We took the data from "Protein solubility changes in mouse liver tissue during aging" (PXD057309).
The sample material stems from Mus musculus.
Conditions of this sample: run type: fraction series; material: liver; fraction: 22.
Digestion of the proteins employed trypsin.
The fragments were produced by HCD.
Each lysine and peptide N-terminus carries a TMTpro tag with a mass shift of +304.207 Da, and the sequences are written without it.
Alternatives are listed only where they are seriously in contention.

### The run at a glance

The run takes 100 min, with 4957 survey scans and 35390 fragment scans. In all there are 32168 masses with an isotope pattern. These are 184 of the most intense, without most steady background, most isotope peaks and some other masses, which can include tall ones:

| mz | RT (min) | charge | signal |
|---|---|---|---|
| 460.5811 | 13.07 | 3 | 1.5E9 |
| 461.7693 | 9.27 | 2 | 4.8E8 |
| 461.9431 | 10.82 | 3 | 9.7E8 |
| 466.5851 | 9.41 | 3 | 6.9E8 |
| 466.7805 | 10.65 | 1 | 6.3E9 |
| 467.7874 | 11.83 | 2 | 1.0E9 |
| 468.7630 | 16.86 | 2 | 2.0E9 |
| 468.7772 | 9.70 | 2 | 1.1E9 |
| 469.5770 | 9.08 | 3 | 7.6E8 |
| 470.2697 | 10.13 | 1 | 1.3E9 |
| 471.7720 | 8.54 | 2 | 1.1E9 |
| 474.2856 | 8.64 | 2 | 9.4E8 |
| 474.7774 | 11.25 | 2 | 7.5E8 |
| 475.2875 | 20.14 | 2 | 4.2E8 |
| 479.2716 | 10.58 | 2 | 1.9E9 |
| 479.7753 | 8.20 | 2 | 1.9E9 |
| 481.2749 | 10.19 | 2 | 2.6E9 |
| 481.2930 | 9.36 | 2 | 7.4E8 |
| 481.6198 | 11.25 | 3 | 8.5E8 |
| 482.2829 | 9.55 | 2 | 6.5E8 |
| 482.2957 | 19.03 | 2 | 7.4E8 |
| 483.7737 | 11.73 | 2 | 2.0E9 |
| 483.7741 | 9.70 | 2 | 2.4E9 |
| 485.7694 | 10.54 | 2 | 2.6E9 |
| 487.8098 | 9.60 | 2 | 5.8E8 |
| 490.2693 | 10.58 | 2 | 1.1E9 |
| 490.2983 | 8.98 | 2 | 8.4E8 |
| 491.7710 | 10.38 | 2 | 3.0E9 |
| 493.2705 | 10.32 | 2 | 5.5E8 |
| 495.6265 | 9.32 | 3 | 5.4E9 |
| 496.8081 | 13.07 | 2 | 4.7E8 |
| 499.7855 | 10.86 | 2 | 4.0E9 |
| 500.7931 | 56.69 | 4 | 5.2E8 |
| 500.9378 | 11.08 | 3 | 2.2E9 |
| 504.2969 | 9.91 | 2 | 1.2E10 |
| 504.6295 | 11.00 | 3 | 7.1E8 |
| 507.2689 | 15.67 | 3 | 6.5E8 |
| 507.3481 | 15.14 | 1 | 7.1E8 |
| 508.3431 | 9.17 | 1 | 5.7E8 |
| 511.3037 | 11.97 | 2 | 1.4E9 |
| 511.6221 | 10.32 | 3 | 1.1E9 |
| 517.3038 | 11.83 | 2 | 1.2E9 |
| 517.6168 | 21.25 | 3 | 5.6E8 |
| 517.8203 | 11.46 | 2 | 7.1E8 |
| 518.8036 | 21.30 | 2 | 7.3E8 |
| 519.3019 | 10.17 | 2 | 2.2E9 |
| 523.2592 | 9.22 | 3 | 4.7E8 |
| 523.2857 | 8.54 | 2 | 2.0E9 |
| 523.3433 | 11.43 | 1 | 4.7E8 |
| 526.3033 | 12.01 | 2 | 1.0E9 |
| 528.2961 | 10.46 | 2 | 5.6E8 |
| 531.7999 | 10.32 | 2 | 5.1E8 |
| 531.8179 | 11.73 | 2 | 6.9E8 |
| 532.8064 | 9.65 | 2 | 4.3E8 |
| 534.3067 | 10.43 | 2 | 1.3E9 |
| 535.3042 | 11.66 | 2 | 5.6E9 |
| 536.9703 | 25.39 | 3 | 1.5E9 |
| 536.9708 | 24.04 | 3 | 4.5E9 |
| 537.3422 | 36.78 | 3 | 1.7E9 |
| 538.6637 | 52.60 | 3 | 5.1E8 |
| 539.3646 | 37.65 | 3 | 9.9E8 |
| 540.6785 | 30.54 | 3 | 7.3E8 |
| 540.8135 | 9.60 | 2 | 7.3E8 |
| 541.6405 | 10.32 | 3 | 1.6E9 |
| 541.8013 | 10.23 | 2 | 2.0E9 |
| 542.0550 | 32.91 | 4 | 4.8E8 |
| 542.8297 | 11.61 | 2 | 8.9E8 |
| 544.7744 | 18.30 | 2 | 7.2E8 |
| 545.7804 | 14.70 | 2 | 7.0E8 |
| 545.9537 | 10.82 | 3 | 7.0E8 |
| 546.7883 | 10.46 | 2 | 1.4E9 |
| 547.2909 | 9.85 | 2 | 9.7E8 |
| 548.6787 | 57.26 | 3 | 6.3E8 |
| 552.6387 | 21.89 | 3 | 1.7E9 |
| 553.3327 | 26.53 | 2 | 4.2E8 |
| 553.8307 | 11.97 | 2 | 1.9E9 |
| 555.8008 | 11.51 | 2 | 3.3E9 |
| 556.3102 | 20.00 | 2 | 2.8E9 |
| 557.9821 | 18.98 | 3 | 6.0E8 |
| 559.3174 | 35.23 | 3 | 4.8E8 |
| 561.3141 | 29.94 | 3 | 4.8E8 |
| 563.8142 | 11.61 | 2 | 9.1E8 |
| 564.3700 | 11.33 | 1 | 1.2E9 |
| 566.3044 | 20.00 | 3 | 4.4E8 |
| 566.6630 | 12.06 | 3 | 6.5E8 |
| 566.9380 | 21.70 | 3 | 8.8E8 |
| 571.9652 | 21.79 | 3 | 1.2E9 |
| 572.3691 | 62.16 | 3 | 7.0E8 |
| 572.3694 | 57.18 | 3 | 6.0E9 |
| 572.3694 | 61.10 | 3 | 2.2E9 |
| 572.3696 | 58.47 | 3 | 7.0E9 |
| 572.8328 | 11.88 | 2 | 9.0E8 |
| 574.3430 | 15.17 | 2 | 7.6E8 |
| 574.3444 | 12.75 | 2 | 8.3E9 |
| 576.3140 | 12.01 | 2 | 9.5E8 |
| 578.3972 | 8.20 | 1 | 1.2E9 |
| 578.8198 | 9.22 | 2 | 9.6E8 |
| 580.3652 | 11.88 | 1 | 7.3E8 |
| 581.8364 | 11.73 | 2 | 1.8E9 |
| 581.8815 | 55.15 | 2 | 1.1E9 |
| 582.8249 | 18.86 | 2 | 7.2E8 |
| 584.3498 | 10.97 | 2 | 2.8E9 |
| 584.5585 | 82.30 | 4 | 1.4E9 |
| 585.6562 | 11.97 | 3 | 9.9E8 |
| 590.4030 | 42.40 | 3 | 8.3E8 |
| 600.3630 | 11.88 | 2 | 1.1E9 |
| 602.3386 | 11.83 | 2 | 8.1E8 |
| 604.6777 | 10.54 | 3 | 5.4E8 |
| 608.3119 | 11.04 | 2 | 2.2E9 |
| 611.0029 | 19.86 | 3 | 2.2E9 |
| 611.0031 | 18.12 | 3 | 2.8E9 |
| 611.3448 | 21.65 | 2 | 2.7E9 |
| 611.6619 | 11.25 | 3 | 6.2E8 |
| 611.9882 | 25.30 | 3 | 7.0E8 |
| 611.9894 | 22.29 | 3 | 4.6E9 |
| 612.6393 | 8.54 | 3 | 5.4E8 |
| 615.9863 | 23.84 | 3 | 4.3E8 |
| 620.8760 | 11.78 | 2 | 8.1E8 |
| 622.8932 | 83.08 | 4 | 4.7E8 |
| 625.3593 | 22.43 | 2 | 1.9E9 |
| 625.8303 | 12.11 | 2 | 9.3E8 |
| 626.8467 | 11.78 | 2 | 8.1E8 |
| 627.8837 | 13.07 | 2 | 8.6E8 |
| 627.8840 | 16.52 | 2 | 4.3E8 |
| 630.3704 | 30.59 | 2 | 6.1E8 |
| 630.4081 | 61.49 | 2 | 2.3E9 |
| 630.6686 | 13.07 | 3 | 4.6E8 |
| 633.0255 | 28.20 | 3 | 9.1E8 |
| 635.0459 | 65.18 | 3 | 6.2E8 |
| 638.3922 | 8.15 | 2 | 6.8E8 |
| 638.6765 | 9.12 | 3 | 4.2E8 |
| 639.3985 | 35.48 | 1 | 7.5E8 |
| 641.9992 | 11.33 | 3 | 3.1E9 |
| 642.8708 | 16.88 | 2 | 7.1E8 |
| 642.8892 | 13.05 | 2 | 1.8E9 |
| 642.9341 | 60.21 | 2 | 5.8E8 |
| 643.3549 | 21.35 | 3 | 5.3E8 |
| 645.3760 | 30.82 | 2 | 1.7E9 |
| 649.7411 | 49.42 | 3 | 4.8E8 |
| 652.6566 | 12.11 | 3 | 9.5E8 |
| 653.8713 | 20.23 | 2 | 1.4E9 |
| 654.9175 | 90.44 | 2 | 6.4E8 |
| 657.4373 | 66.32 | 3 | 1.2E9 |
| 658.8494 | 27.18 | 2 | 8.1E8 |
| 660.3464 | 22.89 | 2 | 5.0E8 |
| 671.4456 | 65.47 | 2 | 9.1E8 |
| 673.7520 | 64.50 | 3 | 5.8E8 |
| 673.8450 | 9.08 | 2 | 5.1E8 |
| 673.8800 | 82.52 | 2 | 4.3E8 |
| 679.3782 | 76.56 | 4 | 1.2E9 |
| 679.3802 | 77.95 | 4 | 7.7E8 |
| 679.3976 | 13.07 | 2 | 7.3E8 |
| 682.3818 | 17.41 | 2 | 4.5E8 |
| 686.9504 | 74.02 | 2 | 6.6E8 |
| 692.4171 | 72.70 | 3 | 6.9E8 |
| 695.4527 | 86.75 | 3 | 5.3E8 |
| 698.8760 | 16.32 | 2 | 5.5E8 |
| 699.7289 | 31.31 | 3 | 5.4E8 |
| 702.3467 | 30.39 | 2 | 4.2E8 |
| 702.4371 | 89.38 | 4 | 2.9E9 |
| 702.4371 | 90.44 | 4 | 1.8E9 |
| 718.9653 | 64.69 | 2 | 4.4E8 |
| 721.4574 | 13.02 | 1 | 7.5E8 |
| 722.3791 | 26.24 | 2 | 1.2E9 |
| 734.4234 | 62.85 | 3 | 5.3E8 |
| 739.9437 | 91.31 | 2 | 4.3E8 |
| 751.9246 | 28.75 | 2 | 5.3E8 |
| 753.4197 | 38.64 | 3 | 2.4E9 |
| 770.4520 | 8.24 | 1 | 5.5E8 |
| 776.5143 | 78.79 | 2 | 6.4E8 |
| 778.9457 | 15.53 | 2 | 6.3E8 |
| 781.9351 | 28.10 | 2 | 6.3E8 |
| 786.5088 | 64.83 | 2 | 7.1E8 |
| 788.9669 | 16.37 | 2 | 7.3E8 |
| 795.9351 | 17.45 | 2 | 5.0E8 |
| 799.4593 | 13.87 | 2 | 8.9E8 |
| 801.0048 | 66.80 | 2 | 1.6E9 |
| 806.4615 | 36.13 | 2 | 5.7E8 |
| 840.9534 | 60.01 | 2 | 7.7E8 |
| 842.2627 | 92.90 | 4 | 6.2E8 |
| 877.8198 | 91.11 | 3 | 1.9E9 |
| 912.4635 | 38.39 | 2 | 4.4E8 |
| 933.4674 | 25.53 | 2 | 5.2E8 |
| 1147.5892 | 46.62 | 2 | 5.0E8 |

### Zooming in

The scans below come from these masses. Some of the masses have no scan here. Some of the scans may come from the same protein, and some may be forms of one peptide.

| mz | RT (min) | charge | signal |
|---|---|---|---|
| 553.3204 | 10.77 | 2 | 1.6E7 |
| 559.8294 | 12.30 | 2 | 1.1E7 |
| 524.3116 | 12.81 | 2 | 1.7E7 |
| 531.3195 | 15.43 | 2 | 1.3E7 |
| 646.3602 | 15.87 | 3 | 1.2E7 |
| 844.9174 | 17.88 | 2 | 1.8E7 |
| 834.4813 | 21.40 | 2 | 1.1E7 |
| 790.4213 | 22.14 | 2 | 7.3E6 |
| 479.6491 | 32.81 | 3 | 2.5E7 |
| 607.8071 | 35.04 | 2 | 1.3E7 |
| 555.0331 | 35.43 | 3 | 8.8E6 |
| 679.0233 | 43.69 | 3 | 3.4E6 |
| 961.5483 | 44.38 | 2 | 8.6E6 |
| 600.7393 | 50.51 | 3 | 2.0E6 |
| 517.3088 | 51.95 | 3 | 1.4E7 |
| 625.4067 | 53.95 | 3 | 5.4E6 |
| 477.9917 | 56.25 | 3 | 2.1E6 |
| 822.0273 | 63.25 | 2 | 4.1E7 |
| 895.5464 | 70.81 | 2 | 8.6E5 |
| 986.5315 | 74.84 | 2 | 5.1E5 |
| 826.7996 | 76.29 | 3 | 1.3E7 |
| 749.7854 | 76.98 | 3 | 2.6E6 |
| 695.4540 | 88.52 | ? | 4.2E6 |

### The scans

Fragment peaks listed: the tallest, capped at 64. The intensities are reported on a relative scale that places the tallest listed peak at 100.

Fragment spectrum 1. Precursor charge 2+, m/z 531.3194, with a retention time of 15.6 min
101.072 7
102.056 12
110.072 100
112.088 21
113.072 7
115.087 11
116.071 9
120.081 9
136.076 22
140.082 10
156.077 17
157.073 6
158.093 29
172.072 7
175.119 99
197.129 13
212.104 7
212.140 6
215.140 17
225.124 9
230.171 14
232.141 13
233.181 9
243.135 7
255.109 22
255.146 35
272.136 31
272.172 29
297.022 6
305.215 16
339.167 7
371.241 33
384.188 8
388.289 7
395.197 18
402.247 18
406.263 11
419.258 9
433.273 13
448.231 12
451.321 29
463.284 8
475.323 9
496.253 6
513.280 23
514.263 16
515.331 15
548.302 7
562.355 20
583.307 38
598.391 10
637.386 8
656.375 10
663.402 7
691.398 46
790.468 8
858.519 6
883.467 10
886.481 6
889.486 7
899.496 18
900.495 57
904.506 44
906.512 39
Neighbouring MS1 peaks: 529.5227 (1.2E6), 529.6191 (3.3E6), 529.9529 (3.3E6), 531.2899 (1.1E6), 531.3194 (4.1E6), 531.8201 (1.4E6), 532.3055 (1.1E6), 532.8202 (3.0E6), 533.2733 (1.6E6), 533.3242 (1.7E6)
Best candidate: TGVEVPR [confident, 99%]
Protein: Nucleotide-binding oligomerization domain-containing protein 1 (Nod1, Q8BHB0)
Assignments: 175.119 = y1 | 691.398 = b4 | 255.146 = y2-NH3 | 371.241 = y3 | 158.093 = y1-NH3 | 272.172 = y2 | 112.088 = imm. R-NH3 | 562.355 = b3 | 305.215 = whole tag | 102.056 = imm. E | 406.263 = b1 | 656.375 = y6 | 463.284 = b2 | 790.468 = b5 | 663.402 = a4

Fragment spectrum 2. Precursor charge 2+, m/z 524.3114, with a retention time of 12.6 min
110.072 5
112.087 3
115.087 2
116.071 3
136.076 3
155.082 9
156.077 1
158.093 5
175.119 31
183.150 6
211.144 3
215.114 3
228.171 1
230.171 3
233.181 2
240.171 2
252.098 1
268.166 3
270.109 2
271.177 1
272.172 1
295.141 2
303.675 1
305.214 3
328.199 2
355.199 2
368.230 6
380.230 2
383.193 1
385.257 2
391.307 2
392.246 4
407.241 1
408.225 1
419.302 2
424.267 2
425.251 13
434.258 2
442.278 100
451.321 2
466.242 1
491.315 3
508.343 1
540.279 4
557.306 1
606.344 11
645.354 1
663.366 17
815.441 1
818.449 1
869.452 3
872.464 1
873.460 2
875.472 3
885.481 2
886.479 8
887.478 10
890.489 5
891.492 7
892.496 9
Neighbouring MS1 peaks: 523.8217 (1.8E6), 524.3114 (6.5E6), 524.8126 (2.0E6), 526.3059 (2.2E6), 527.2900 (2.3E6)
Best candidate: SVDGPIR [confident, 99%]
Protein: Eukaryotic peptide chain release factor GTP-binding subunit ERF3A (Gspt1, Q8R050)
Assignments: 442.278 = y4 | 175.119 = y1 | 663.366 = b4 | 425.251 = y4-NH3 | 606.344 = b3 | 155.082 = internal GP | 183.150 = internal PI-CO | 368.230 = y3-NH3 | 158.093 = y1-NH3 | 392.246 = b1 | 540.279 = y5-NH3 | 305.214 = whole tag | 112.087 = imm. R-NH3 | 491.315 = b2 | 268.166 = internal GPI | 211.144 = internal PI | 270.109 = internal DGP | 385.257 = y3 | 424.267 = y4-H2O | 557.306 = y5 | 271.177 = y2-NH3 | 383.193 = internal DGPI | 645.354 = b4-H2O

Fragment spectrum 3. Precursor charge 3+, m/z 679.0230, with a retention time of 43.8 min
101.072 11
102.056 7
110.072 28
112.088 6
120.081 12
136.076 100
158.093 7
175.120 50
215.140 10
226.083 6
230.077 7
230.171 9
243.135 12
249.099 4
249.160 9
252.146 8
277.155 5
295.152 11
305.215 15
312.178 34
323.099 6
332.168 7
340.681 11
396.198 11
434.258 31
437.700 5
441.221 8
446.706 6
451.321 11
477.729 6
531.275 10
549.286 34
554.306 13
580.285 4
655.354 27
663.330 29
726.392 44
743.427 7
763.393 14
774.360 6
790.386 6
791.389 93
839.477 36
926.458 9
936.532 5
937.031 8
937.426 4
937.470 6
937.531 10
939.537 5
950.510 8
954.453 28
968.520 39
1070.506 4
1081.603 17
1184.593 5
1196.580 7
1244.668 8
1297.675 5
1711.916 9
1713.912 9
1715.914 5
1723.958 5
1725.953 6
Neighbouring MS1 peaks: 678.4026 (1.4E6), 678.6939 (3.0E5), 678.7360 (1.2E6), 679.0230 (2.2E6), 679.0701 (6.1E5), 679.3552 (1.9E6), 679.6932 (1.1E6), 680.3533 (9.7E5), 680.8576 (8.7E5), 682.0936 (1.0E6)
Best candidate: EDNQYLELATLEHR [confident, 99%]
Protein: Mitochondrial potassium channel (Ccdc51, Q3URS9)
Assignments: 136.076 = imm. Y | 791.389 = b4 | 175.120 = y1 | 726.392 = y6 | 968.520 = y8 | 839.477 = y7 | 549.286 = b2 | 312.178 = y2 | 434.258 = b1 | 663.330 = b3 | 954.453 = b5 | 110.072 = imm. H | 655.354 = y5 | 1081.603 = y9 | 305.215 = whole tag | 763.393 = a4 | 554.306 = y4 | 243.135 = internal LE | 295.152 = y2-NH3 | 101.072 = imm. Q | 531.275 = b2-H2O | 215.140 = internal TL | 249.160 = internal YL-CO | 926.458 = a5 | 441.221 = y3 | 1244.668 = y10 | 950.510 = y8-H2O | 158.093 = y1-NH3 | 1196.580 = b7 | 230.077 = internal DN | 102.056 = imm. E | 112.088 = imm. R-NH3 | 774.360 = b4-NH3 | 277.155 = internal YL | 937.426 = b5-NH3

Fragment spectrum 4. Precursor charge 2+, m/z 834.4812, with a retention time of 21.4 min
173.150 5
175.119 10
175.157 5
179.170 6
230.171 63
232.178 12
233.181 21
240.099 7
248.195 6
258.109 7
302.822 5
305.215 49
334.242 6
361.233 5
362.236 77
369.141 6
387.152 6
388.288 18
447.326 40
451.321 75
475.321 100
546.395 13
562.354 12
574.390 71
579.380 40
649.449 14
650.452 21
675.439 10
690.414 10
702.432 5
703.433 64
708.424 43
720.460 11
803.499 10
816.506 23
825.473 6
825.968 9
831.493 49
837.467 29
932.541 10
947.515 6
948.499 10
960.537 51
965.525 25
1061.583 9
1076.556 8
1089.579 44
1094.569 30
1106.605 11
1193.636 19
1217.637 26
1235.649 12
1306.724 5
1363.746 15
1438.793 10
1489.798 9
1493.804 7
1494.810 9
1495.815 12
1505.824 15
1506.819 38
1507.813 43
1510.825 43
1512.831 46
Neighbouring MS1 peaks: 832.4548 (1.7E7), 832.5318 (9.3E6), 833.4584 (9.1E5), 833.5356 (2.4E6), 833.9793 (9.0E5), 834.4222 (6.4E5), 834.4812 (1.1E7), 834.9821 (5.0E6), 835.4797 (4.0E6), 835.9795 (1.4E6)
Best candidate: GIVEQEEQK [confident, 99%]
Protein: Splicing factor C9orf78 homolog (Q3TQI7)
Assignments: 475.321 = b2 | 362.236 = b1 | 451.321 = y1 | 574.390 = b3 | 703.433 = b4 | 960.537 = b6 | 831.493 = b5 | 305.215 = whole tag | 1089.579 = b7 | 708.424 = y3 | 447.326 = a2 | 579.380 = y2 | 1094.569 = y6 | 837.467 = y4 | 1217.637 = b8 | 965.525 = y5 | 1193.636 = y7 | 546.395 = a3 | 562.354 = y2-NH3 | 803.499 = a5 | 690.414 = y3-H2O | 675.439 = a4 | 948.499 = y5-NH3 | 932.541 = a6 | 825.968 = p-NH3++ | 1061.583 = a7 | 1076.556 = y6-H2O | 258.109 = internal EQ | 240.099 = internal EQ-H2O | 947.515 = y5-H2O | 369.141 = internal EQE-H2O | 387.152 = internal EQE | 334.242 = a1 | 825.473 = p-H2O++ | 1306.724 = y8

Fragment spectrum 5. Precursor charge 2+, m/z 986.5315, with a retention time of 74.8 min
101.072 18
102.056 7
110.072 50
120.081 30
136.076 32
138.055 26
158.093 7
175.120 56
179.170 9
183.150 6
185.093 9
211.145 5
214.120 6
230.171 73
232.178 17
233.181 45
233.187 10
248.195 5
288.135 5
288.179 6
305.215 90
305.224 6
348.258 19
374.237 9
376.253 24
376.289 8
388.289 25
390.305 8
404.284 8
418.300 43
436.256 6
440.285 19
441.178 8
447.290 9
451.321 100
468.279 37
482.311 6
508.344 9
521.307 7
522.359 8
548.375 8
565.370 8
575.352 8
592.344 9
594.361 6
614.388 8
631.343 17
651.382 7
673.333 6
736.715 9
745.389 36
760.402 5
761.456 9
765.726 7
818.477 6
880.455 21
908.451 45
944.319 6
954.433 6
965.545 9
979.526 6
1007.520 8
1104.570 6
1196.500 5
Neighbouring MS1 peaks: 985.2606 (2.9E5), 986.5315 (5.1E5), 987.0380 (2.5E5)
Best candidate: YYNYVFGFYK [confident, 99%]
Protein: Beta-hexosaminidase subunit beta (Hexb, P20060)
Assignments: 451.321 = y1 | 305.215 = whole tag | 908.451 = b4 | 468.279 = b1 | 745.389 = b3 | 136.076 = imm. Y | 120.081 = imm. F | 880.455 = a4 | 440.285 = a1 | 631.343 = b2 | 965.545 = y5 | 761.456 = y3 | 1007.520 = b5 | 441.178 = internal YNY | 614.388 = y2 | 979.526 = a5 | 818.477 = y4

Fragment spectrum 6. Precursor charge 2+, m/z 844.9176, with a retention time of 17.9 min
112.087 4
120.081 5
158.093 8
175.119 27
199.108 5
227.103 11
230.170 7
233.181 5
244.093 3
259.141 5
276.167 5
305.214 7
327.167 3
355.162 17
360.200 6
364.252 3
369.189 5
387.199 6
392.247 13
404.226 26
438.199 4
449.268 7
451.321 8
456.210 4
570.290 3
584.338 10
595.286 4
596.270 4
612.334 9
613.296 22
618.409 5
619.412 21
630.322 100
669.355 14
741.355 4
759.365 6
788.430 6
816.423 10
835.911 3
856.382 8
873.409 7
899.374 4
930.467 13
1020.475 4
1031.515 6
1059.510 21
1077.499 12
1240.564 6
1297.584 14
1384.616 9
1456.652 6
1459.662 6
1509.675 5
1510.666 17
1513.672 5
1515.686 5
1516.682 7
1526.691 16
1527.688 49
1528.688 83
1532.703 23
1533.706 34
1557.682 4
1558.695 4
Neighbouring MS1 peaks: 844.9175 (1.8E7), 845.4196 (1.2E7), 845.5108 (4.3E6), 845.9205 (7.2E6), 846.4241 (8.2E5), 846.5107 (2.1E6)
Best candidate: SGYGFNEPEQTR [confident, 99%]
Protein: DBIRD complex subunit ZNF326 (Znf326, O88291)
Assignments: 630.322 = y5 | 175.119 = y1 | 404.226 = y3 | 613.296 = y5-NH3 | 1059.510 = b7 | 355.162 = internal PEQ | 1297.584 = y11 | 669.355 = b4 | 930.467 = b6 | 392.247 = b1 | 1077.499 = y9 | 227.103 = internal EP | 584.338 = a3 | 816.423 = b5 | 612.334 = b3 | 856.382 = y7-NH3 | 158.093 = y1-NH3 | 449.268 = b2 | 873.409 = y7 | 305.214 = whole tag | 759.365 = y6 | 1240.564 = y10 | 1031.515 = a7 | 387.199 = y3-NH3 | 788.430 = a5 | 276.167 = y2 | 120.081 = imm. F | 199.108 = internal EP-CO | 259.141 = y2-NH3 | 456.210 = internal PEQT | 112.087 = imm. R-NH3 | 1020.475 = y8 | 741.355 = y6-H2O | 835.911 = p-H2O++ | 364.252 = a1 | 244.093 = internal NE

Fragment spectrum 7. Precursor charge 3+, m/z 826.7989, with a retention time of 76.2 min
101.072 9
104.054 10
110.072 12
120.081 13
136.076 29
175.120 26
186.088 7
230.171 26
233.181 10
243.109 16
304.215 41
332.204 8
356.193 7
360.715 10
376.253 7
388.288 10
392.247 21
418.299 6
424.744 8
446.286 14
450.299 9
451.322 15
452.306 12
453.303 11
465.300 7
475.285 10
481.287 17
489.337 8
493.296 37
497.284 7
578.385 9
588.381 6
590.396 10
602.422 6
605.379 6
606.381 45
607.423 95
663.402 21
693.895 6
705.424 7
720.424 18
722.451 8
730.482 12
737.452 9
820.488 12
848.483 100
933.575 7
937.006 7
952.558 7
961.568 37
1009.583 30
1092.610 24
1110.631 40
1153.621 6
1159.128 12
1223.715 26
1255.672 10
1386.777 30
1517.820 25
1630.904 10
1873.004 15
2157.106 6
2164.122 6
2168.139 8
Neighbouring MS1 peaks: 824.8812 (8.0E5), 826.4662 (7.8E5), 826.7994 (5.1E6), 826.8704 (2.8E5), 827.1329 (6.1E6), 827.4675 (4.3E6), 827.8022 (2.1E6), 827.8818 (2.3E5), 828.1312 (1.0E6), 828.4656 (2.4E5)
Best candidate: STIGGQIMYLTGMVDKR [confident, 99%]
Protein: Eukaryotic peptide chain release factor GTP-binding subunit ERF3A (Gspt1, Q8R050)
Assignments: 848.483 = b6 | 607.423 = y2 | 606.381 = b3 | 304.215 = y2++ | 1110.631 = y7 | 493.296 = b2 | 961.568 = b7 | 1009.583 = y6 | 1386.777 = y9 | 136.076 = imm. Y | 175.120 = y1 | 1223.715 = y8 | 1517.820 = y10 | 1092.610 = b8 | 392.247 = b1 | 663.402 = b4 | 720.424 = b5 | 243.109 = internal GGQ | 1873.004 = y14 | 820.488 = a6 | 1255.672 = b9 | 1630.904 = y11 | 590.396 = y2-NH3 | 104.054 = imm. M | 475.285 = b2-H2O | 578.385 = a3 | 101.072 = imm. Q | 722.451 = y3 | 186.088 = internal GQ | 705.424 = y3-NH3 | 937.006 = y14++ | 952.558 = y5 | 933.575 = a7 | 356.193 = internal IGGQ | 465.300 = a2 | 693.895 = y9++

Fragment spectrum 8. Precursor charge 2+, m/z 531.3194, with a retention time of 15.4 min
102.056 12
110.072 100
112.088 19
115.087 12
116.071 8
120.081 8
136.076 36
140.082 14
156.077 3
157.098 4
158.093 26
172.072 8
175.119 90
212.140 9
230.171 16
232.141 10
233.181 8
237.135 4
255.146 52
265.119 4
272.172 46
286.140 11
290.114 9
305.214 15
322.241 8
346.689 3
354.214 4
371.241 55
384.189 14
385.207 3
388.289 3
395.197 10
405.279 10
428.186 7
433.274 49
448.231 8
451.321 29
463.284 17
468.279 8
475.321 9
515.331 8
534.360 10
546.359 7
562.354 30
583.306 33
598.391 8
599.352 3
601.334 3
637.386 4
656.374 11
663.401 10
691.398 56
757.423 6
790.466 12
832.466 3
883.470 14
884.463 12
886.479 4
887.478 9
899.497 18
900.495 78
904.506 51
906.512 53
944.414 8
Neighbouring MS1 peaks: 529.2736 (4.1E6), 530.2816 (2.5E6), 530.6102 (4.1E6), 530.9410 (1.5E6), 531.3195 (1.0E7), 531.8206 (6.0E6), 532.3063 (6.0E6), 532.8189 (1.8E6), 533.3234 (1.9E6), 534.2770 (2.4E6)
Same precursor as scan 1 and at about the same time. Recurring here: scan 1's b2, b3, b4, b5, y1, y2, y3 and y6.
Best candidate: TGVEVPR [confident, 99%]
Protein: Nucleotide-binding oligomerization domain-containing protein 1 (Nod1, Q8BHB0)
Assignments: 175.119 = y1 | 691.398 = b4 | 371.241 = y3 | 255.146 = y2-NH3 | 272.172 = y2 | 562.354 = b3 | 158.093 = y1-NH3 | 112.088 = imm. R-NH3 | 463.284 = b2 | 305.214 = whole tag | 102.056 = imm. E | 790.466 = b5 | 286.140 = internal GVE | 656.374 = y6 | 663.401 = a4 | 534.360 = a3 | 354.214 = y3-NH3 | 385.207 = internal GVEV | 599.352 = y5

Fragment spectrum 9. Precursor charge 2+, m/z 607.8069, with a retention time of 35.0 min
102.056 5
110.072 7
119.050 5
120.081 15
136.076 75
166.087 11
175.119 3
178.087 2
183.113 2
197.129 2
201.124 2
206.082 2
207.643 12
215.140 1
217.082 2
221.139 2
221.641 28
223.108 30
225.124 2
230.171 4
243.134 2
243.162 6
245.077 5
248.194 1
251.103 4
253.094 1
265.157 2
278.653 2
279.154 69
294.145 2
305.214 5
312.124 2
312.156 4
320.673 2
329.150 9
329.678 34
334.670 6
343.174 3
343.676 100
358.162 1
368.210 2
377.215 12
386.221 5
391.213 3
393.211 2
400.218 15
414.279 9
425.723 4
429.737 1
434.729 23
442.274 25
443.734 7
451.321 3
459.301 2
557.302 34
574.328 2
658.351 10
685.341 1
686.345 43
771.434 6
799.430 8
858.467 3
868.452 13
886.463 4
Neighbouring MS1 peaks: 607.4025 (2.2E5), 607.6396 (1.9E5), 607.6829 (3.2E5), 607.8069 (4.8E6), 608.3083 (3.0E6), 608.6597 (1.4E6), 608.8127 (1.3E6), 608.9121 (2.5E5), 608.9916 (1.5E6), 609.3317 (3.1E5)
Best candidate: HDELSYF [confident, 99%]
Protein: Cystatin-B (Cstb, Q62426)
Assignments: 136.076 = imm. Y | 686.345 = b3 | 557.302 = b2 | 223.108 = internal SY-CO | 442.274 = b1 | 434.729 = b5-H2O++ | 120.081 = imm. F | 400.218 = b4++ | 868.452 = b5-H2O | 166.087 = y1 | 658.351 = a3 | 414.279 = a1 | 329.150 = y2 | 799.430 = b4 | 443.734 = b5++ | 110.072 = imm. H | 771.434 = a4 | 305.214 = whole tag | 245.077 = internal DE | 102.056 = imm. E | 251.103 = internal SY | 886.463 = b5 | 858.467 = a5 | 391.213 = b4-H2O++ | 183.113 = internal LS-H2O | 217.082 = internal DE-CO | 225.124 = internal EL-H2O | 201.124 = internal LS | 243.134 = internal EL | 358.162 = internal DEL | 215.140 = internal EL-CO

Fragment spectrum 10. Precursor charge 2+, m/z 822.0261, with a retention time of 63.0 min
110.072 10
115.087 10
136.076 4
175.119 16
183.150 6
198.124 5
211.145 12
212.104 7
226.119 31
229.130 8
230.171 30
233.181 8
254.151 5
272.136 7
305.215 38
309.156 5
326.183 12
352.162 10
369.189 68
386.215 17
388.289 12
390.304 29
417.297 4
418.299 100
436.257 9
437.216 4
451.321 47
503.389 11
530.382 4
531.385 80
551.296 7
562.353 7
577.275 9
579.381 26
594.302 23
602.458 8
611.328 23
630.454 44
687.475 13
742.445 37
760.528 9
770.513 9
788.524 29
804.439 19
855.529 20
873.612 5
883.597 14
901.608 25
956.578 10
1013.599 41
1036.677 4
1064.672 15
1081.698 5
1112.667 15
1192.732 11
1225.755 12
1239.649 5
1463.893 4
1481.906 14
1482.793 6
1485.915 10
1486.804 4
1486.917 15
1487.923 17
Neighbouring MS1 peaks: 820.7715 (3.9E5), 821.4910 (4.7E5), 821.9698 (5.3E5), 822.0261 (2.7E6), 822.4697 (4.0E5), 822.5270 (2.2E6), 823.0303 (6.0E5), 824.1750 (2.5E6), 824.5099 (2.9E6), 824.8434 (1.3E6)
Best candidate: LLVGTLYQK [confident, 99%]
Protein: Serum paraoxonase/arylesterase 2 (Pon2, Q62086)
Assignments: 418.299 = b1 | 531.385 = b2 | 451.321 = y1 | 630.454 = b3 | 1013.599 = y6 | 305.215 = whole tag | 742.445 = y3 | 788.524 = b5 | 390.304 = a1 | 579.381 = y2 | 901.608 = b6 | 855.529 = y4 | 1064.672 = b7 | 1112.667 = y7 | 883.597 = b6-H2O | 687.475 = b4 | 1225.755 = y8 | 1192.732 = b8 | 503.389 = a2 | 956.578 = y5 | 760.528 = a5 | 770.513 = b5-H2O | 602.458 = a3 | 562.353 = y2-NH3 | 873.612 = a6 | 1036.677 = a7 | 136.076 = imm. Y

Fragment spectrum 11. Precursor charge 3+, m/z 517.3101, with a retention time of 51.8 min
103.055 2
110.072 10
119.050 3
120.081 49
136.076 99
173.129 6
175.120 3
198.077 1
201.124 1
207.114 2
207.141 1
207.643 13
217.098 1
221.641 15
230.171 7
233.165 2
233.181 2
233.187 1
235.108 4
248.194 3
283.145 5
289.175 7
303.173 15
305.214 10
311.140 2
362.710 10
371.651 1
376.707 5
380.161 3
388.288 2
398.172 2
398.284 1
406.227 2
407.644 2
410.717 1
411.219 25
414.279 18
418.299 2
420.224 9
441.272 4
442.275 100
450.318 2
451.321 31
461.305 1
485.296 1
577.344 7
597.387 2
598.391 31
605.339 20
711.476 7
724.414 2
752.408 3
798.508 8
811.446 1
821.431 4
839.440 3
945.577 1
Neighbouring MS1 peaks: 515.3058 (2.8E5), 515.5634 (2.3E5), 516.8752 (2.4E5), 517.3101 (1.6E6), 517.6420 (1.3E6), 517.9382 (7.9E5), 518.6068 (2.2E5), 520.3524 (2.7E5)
Best candidate: HYFSLFK [confident, 99%]
Protein: Interferon-activable protein 204 (Ifi204, P0DOV2) (or a close relative)
Assignments: 442.275 = b1 | 136.076 = imm. Y | 120.081 = imm. F | 451.321 = y1 | 598.391 = y2 | 411.219 = b4-H2O++ | 605.339 = b2 | 414.279 = a1 | 303.173 = b2++ | 221.641 = b1++ | 305.214 = whole tag | 110.072 = imm. H | 420.224 = b4++ | 798.508 = y4 | 711.476 = y3 | 577.344 = a2 | 173.129 = internal SL-CO | 283.145 = internal YF-CO | 376.707 = b3++ | 821.431 = b4-H2O | 235.108 = internal FS | 380.161 = internal YFS-H2O | 839.440 = b4 | 752.408 = b3 | 311.140 = internal YF | 207.114 = internal FS-CO | 724.414 = a3 | 398.172 = internal YFS | 945.577 = y5 | 811.446 = a4 | 217.098 = internal FS-H2O | 201.124 = internal SL

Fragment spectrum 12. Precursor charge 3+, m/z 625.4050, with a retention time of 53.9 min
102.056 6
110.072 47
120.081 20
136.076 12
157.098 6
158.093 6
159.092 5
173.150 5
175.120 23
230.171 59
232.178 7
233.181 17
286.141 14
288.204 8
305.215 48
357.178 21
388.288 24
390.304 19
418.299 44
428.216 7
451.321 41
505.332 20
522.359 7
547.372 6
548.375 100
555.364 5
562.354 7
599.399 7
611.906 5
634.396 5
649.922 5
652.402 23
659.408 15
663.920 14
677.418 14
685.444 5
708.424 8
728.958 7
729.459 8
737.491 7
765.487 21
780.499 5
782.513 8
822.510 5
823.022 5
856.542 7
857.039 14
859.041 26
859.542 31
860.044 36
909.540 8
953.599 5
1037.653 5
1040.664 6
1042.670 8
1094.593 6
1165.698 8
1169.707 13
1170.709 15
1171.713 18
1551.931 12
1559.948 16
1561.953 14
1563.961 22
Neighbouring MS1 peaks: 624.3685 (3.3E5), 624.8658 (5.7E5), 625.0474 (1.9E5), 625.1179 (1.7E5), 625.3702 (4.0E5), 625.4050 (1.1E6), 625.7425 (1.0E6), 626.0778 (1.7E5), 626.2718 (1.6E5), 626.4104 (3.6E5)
Best candidate: LSFLKEPK [confident, 99%]
Protein: Ankyrin-3 (Ank3, G5E8K5)
Assignments: 548.375 = y2 | 305.215 = whole tag | 418.299 = b1 | 451.321 = y1 | 652.402 = b3 | 765.487 = b4 | 120.081 = imm. F | 505.332 = b2 | 390.304 = a1 | 659.408 = y3-H2O | 677.418 = y3 | 663.920 = b6++ | 729.459 = y7++ iso1 | 599.399 = b5++ | 728.958 = y7++ | 737.491 = a4 | 102.056 = imm. E | 634.396 = b3-H2O | 780.499 = internal SFLK | 611.906 = y5++ | 685.444 = y6++ | 822.510 = internal FLKE | 555.364 = y4++

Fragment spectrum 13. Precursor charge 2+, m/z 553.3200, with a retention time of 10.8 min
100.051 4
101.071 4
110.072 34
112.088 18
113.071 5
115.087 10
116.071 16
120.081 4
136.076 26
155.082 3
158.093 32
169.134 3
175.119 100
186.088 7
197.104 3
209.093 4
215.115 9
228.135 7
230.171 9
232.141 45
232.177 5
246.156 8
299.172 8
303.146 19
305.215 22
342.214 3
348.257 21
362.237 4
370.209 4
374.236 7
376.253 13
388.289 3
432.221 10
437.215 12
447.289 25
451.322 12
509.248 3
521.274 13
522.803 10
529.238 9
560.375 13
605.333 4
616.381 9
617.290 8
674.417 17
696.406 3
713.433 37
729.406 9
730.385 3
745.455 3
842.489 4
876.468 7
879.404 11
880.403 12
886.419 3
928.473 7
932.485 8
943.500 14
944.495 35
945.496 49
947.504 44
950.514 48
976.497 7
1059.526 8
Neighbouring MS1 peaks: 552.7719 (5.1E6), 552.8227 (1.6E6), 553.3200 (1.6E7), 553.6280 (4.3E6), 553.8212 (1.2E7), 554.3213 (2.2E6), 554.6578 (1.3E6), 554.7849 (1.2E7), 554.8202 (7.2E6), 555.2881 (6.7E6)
Best candidate: AALNAEGR [confident, 99%]
Protein: Sucrase-isomaltase, intestinal (Mgam, A0A571BF69)
Assignments: 175.119 = y1 | 232.141 = y2 | 158.093 = y1-NH3 | 447.289 = b2 | 305.215 = whole tag | 348.257 = a1 | 112.088 = imm. R-NH3 | 674.417 = b4 | 560.375 = b3 | 376.253 = b1 | 432.221 = y4 | 215.115 = y2-NH3 | 529.238 = y5-NH3 | 299.172 = internal ALN | 370.209 = internal ALNA | 730.385 = y7 | 745.455 = b5

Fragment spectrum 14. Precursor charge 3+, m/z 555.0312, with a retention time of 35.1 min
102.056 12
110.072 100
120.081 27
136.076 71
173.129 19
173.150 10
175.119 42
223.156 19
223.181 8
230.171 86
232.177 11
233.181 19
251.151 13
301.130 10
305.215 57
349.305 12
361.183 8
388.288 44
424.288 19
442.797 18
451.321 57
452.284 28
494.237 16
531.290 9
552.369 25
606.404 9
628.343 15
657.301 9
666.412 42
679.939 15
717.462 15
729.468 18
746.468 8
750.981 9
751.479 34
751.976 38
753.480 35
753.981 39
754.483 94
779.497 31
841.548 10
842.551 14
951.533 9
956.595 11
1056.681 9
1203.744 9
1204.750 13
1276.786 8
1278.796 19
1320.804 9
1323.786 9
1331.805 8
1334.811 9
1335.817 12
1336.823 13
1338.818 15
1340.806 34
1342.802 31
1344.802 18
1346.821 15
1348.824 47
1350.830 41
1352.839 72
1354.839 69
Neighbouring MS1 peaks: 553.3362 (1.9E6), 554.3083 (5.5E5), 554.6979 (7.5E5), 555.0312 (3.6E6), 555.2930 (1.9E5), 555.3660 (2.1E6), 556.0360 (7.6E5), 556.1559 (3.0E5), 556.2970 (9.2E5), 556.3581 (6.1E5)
Best candidate: FKAVSAK [doubtful, 25%]
Protein: Ubiquitin thioesterase OTUB1 (Otub1, Q7TQI3), if the peptide is right
Assignments: 305.215 = whole tag | 451.321 = y1 | 779.497 = y5 | 452.284 = b1 | 120.081 = imm. F | 424.288 = a1 | 442.797 = b2++ | 606.404 = y6++

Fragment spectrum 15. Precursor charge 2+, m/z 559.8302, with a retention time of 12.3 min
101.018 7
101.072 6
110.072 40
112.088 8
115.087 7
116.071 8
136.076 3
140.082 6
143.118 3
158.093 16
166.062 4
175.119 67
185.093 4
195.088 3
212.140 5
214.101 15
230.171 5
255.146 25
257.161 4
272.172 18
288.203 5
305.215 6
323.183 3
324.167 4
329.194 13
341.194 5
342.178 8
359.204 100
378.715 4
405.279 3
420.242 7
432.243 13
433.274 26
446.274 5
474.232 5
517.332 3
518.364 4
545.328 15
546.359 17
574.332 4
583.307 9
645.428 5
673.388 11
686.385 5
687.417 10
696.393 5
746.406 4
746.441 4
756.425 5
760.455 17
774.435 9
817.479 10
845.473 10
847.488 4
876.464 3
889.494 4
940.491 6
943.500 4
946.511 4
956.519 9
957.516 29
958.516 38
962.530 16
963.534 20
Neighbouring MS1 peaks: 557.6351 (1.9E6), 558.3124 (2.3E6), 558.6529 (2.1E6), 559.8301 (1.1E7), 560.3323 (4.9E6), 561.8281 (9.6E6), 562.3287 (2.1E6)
Best candidate: QIVDSPR [confident, 99%]
Protein: Membrane-associated guanylate kinase, WW and PDZ domain-containing protein 1 (Magi1, Q6RHR9)
Assignments: 359.204 = y3 | 175.119 = y1 | 433.274 = b1 | 255.146 = y2-NH3 | 272.172 = y2 | 760.455 = b4 | 546.359 = b2 | 158.093 = y1-NH3 | 112.088 = imm. R-NH3 | 342.178 = y3-NH3 | 305.215 = whole tag | 101.072 = imm. Q | 341.194 = y3-H2O | 686.385 = y6 | 645.428 = b3 | 474.232 = y4 | 185.093 = internal SP | 518.364 = a2 | 847.488 = b5 | 405.279 = a1

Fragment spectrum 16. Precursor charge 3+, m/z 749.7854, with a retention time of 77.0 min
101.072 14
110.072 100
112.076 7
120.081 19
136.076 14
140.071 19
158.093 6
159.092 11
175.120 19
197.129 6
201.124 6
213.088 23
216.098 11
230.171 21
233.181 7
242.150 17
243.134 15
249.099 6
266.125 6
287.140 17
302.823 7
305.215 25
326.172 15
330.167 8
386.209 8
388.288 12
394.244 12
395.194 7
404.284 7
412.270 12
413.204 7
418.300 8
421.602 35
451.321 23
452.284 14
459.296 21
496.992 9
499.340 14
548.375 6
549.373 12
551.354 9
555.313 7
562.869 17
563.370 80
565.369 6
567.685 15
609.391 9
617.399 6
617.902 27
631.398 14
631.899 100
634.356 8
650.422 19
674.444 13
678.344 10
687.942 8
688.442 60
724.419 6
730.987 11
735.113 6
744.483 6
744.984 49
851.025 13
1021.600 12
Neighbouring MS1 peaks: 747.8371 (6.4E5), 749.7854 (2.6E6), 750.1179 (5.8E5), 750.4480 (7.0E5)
Best candidate: FLKQHLLPDLSSQL [fairly confident, 85%]
Protein: Bile acid-CoA:amino acid N-acyltransferase (Baat, Q91X34)
Assignments: 110.072 = imm. H | 631.899 = b5++ | 563.370 = b4++ | 688.442 = b6++ | 744.984 = b7++ | 305.215 = whole tag | 213.088 = internal PD | 120.081 = imm. F | 242.150 = y2-H2O | 243.134 = y2-NH3 | 326.172 = internal LPD | 452.284 = b1 | 101.072 = imm. Q | 499.340 = b3++ | 851.025 = b9++ | 216.098 = internal SQ | 330.167 = y3-NH3 | 413.204 = internal PDLS | 565.369 = b2 | 266.125 = internal QH | 201.124 = internal LS

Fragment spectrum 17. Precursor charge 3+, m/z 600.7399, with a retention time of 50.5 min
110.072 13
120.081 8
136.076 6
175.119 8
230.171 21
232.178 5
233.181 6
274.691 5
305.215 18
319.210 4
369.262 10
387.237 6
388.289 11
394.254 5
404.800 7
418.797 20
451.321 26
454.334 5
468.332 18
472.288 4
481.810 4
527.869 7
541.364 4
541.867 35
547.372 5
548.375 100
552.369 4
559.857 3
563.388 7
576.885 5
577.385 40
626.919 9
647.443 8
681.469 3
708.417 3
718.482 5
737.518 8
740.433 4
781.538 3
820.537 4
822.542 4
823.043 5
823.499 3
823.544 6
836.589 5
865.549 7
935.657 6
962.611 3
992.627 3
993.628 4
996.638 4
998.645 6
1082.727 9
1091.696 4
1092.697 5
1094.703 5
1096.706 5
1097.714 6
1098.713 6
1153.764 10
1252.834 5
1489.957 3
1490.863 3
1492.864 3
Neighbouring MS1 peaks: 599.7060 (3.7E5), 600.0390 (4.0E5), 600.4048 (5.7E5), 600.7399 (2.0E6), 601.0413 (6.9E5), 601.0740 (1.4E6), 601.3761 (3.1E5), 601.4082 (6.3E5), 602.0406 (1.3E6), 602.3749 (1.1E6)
Best candidate: KVVFAVPK [confident, 99%]
Protein: Membrane-associated guanylate kinase, WW and PDZ domain-containing protein 1 (Magi1, Q6RHR9)
Assignments: 548.375 = y2 | 577.385 = b5++ | 541.867 = b4++ | 451.321 = y1 | 418.797 = b2++ | 305.215 = whole tag | 468.332 = b3++ | 369.262 = b1++ | 1153.764 = b5 | 626.919 = b6++ | 1082.727 = b4 | 120.081 = imm. F | 737.518 = b1 | 647.443 = y3 | 865.549 = y5 | 935.657 = b3 | 836.589 = b2 | 1252.834 = b6 | 718.482 = y4 | 274.691 = y2++

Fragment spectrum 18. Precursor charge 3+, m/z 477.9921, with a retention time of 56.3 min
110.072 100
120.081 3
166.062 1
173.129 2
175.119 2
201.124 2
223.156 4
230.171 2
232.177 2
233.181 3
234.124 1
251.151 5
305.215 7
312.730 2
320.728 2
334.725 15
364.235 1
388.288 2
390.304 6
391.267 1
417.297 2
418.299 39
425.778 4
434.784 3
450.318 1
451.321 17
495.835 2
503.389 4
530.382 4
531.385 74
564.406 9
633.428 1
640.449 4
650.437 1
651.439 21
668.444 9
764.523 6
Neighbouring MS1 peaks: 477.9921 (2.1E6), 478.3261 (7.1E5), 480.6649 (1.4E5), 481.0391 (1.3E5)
Best candidate: LLHLSLK [fairly confident, 85%] or LIHLSLK [doubtful, 15%]
Protein: Small subunit processome component 20 homolog (Utp20, Q5XG71) (or a close relative)
Assignments, assuming the first: 110.072 = imm. H | 531.385 = b2 | 418.299 = b1 | 651.439 = y3 | 451.321 = y1 | 334.725 = b3++ | 668.444 = b3 | 564.406 = y2 | 305.215 = whole tag | 390.304 = a1 | 764.523 = y4 | 251.151 = internal LH | 503.389 = a2 | 640.449 = a3 | 223.156 = internal LH-CO | 425.778 = b5-H2O++ | 434.784 = b5++ | 173.129 = internal LS-CO | 201.124 = internal LS | 633.428 = y3-H2O | 391.267 = b4++ | 650.437 = b3-H2O | 364.235 = internal LHL

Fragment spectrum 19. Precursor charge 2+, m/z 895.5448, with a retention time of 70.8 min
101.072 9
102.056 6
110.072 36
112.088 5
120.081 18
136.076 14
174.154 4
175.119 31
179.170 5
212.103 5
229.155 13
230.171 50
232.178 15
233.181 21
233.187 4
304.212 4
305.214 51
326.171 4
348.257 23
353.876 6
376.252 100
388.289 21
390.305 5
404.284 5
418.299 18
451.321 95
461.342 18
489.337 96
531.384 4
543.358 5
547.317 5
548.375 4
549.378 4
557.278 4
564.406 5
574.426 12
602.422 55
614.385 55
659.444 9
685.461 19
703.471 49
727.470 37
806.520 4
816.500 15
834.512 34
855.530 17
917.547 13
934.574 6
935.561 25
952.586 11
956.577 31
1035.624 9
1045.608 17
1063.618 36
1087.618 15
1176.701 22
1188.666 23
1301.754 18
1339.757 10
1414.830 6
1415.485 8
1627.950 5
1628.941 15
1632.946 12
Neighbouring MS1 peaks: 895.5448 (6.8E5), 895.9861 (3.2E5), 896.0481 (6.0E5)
Best candidate: AILTMTQLYK [confident, 99%]
Protein: Symplekin (Sympk, Q80X82)
Assignments: 376.252 = b1 | 489.337 = b2 | 451.321 = y1 | 614.385 = y2 | 602.422 = b3 | 305.214 = whole tag | 703.471 = b4 | 727.470 = y3 | 1063.618 = b7 | 834.512 = b5 | 956.577 = y5 | 935.561 = b6 | 348.257 = a1 | 1188.666 = y7 | 1176.701 = b8 | 685.461 = b4-H2O | 1301.754 = y8 | 461.342 = a2 | 855.530 = y4 | 1045.608 = b7-H2O | 1087.618 = y6 | 816.500 = b5-H2O | 136.076 = imm. Y | 917.547 = b6-H2O | 574.426 = a3 | 1339.757 = b9 | 1035.624 = a7 | 101.072 = imm. Q | 1414.830 = y9 | 806.520 = a5

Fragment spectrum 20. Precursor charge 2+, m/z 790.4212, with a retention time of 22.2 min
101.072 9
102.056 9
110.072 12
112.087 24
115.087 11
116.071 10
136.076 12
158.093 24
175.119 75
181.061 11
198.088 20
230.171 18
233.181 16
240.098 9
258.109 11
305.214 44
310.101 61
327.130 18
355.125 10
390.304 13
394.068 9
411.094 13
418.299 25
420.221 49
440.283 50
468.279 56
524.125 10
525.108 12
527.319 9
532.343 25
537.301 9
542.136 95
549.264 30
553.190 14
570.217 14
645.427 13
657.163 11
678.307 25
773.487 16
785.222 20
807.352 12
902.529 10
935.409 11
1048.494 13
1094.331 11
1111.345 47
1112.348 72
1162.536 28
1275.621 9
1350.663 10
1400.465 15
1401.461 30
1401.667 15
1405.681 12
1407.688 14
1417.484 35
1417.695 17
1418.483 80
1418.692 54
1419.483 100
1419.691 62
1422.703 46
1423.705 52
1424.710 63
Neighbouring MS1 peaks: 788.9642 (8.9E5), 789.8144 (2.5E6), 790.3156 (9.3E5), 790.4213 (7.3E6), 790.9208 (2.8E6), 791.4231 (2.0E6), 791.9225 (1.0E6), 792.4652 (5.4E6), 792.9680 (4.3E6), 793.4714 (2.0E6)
Best candidate: LNLQEEEGSTR [confident, 99%]
Protein: Ankyrin-3 (Ank3, G5E8K5)
Assignments: 175.119 = y1 | 420.221 = y4 | 305.214 = whole tag | 549.264 = y5 | 1162.536 = y10 | 532.343 = b2 | 418.299 = b1 | 678.307 = y6 | 112.087 = imm. R-NH3 | 158.093 = y1-NH3 | 773.487 = b4 | 390.304 = a1 | 645.427 = b3 | 1048.494 = y9 | 807.352 = y7 | 935.409 = y8 | 902.529 = b5 | 101.072 = imm. Q | 102.056 = imm. E

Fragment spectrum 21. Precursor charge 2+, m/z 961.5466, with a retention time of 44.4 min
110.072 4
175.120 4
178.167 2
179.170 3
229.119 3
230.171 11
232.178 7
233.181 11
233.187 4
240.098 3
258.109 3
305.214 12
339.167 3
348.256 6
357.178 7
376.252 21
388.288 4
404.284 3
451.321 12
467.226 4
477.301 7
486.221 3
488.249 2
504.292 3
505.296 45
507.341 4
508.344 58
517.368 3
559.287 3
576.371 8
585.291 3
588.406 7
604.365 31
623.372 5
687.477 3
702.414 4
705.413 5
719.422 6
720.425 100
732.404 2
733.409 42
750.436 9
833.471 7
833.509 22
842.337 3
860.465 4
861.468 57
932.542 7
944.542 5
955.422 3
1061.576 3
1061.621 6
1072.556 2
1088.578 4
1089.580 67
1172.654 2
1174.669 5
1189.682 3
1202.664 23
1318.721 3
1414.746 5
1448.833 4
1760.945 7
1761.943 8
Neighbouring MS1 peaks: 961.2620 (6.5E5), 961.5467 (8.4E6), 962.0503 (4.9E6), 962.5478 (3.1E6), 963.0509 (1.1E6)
Best candidate: AEVEQVELPDGK [confident, 99%]
Protein: RNA-binding protein 28 (Rbm28, Q8CGC6)
Assignments: 720.425 = y4 | 1089.580 = b7 | 508.344 = y2 | 861.468 = b5 | 505.296 = b2 | 733.409 = b4 | 604.365 = b3 | 1202.664 = b8 | 833.509 = y5 | 376.252 = b1 | 305.214 = whole tag | 451.321 = y1 | 576.371 = a3 | 833.471 = a5 | 477.301 = a2 | 357.178 = internal VEQ | 348.256 = a1 | 1061.621 = y7 | 705.413 = a4 | 944.542 = y6-H2O | 1414.746 = b10 | 1174.669 = a8 | 623.372 = y3 | 702.414 = y4-H2O | 486.221 = internal EVEQ | 1318.721 = y9 | 229.119 = internal EV | 258.109 = internal EQ | 339.167 = internal VEQ-H2O | 1189.682 = y8 | 240.098 = internal EQ-H2O | 1072.556 = b7-NH3 | 1172.654 = y8-NH3

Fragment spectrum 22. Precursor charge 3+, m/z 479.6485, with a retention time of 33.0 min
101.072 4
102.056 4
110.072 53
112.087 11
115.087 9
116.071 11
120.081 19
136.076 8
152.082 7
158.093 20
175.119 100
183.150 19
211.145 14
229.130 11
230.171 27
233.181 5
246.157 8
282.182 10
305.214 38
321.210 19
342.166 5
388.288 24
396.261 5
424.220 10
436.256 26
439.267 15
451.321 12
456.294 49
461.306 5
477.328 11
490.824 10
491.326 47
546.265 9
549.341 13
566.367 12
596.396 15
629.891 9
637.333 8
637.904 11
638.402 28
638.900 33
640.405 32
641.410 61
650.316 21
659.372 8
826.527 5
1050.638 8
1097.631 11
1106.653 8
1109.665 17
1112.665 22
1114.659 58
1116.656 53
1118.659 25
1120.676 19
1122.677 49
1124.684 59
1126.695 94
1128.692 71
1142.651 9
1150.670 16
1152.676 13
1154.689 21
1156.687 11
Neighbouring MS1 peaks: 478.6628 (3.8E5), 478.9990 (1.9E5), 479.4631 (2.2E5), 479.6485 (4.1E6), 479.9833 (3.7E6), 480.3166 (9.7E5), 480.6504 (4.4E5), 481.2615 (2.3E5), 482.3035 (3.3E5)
Best candidate: MLKPLAR [confident, 99%]
Protein: Acetyl-CoA acetyltransferase, cytosolic (Acat2, Q8CAY6)
Assignments: 175.119 = y1 | 456.294 = y4 | 491.326 = b3++ | 305.214 = whole tag | 436.256 = b1 | 158.093 = y1-NH3 | 596.396 = b5++ | 439.267 = y4-NH3 | 549.341 = b2 | 112.087 = imm. R-NH3 | 229.130 = y2-NH3 | 282.182 = internal PLA | 246.157 = y2

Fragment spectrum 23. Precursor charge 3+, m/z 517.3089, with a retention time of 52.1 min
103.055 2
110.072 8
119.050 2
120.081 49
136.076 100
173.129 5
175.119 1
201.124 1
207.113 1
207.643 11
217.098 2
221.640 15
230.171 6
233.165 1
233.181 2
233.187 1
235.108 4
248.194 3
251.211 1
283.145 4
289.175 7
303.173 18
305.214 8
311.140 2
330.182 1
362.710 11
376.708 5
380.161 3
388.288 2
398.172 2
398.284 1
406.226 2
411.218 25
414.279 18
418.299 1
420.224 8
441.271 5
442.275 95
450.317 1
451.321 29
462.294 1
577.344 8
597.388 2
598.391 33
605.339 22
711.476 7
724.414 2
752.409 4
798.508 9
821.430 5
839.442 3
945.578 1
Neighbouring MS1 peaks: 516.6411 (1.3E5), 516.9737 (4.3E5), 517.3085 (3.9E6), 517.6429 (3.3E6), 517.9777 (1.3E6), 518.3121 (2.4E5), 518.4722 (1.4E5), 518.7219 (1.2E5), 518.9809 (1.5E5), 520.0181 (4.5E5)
The same precursor as scan 11 and at about the same time. The peaks in common include that scan's b3++, b4, b4++, y1, y2, y3, y4 and y5.
Best candidate: HYFSLFK [confident, 99%]
Protein: Interferon-activable protein 204 (Ifi204, P0DOV2) (or a close relative)
Assignments: 136.076 = imm. Y | 442.275 = b1 | 120.081 = imm. F | 598.391 = y2 | 451.321 = y1 | 411.218 = b4-H2O++ | 605.339 = b2 | 414.279 = a1 | 303.173 = b2++ | 221.640 = b1++ | 798.508 = y4 | 577.344 = a2 | 420.224 = b4++ | 305.214 = whole tag | 110.072 = imm. H | 711.476 = y3 | 173.129 = internal SL-CO | 376.708 = b3++ | 821.430 = b4-H2O | 283.145 = internal YF-CO | 235.108 = internal FS | 752.409 = b3 | 380.161 = internal YFS-H2O | 839.442 = b4 | 217.098 = internal FS-H2O | 724.414 = a3 | 311.140 = internal YF | 398.172 = internal YFS | 201.124 = internal SL | 207.113 = internal FS-CO | 945.578 = y5

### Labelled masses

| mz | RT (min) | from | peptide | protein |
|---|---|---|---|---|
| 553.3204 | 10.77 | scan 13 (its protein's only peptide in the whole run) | AALNAEGR | Mgam (rests on one peptide) |
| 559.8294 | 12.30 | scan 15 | QIVDSPR | Magi1 |
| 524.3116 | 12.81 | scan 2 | SVDGPIR | Gspt1 |
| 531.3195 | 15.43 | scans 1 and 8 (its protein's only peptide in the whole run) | TGVEVPR | Nod1 (rests on one peptide) |
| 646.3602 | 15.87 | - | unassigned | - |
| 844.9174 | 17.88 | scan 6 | SGYGFNEPEQTR | Znf326 |
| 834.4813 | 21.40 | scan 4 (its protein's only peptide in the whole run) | GIVEQEEQK | Splicing factor C9orf78 homolog (Q3TQI7) (rests on one peptide) |
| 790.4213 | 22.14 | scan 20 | LNLQEEEGSTR | Ank3 |
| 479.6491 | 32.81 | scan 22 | MLKPLAR | Acat2 |
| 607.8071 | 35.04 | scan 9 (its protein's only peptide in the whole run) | HDELSYF | Cstb (rests on one peptide) |
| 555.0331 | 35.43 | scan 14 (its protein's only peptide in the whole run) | FKAVSAK (only a guess) | Otub1, if the peptide is right (rests on one peptide) |
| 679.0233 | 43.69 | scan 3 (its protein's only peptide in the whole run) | EDNQYLELATLEHR | Ccdc51 (rests on one peptide) |
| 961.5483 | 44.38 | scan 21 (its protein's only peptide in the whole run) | AEVEQVELPDGK | Rbm28 (rests on one peptide) |
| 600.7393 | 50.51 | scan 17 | KVVFAVPK | Magi1 |
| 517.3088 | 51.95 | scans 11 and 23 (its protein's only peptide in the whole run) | HYFSLFK | Ifi204 (or a close relative) (rests on one peptide) |
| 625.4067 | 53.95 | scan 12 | LSFLKEPK | Ank3 |
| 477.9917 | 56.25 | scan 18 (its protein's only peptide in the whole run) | LLHLSLK | Utp20 (or a close relative) (rests on one peptide) |
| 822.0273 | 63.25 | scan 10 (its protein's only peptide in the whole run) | LLVGTLYQK | Pon2 (rests on one peptide) |
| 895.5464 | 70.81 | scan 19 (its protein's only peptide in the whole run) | AILTMTQLYK | Sympk (rests on one peptide) |
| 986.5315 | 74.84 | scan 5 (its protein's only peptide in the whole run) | YYNYVFGFYK | Hexb (rests on one peptide) |
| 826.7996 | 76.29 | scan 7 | STIGGQIMYLTGMVDKR | Gspt1 |
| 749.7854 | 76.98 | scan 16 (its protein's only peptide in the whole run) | FLKQHLLPDLSSQL | Baat (rests on one peptide) |
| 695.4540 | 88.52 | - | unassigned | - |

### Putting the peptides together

- Scans 2 and 7: 2 peptides of Eukaryotic peptide chain release factor GTP-binding subunit ERF3A (Gspt1, Q8R050). These scans cover residues 225-241 and 434-440 of its 636 residues.
- Scans 12 and 20: 2 peptides of Ankyrin-3 (Ank3, G5E8K5). These scans cover residues 1413-1420 and 1926-1936 of its 1961 residues.
- Scans 15 and 17: 2 peptides of Membrane-associated guanylate kinase, WW and PDZ domain-containing protein 1 (Magi1, Q6RHR9). These scans cover residues 662-668 and 916-923 of its 1471 residues.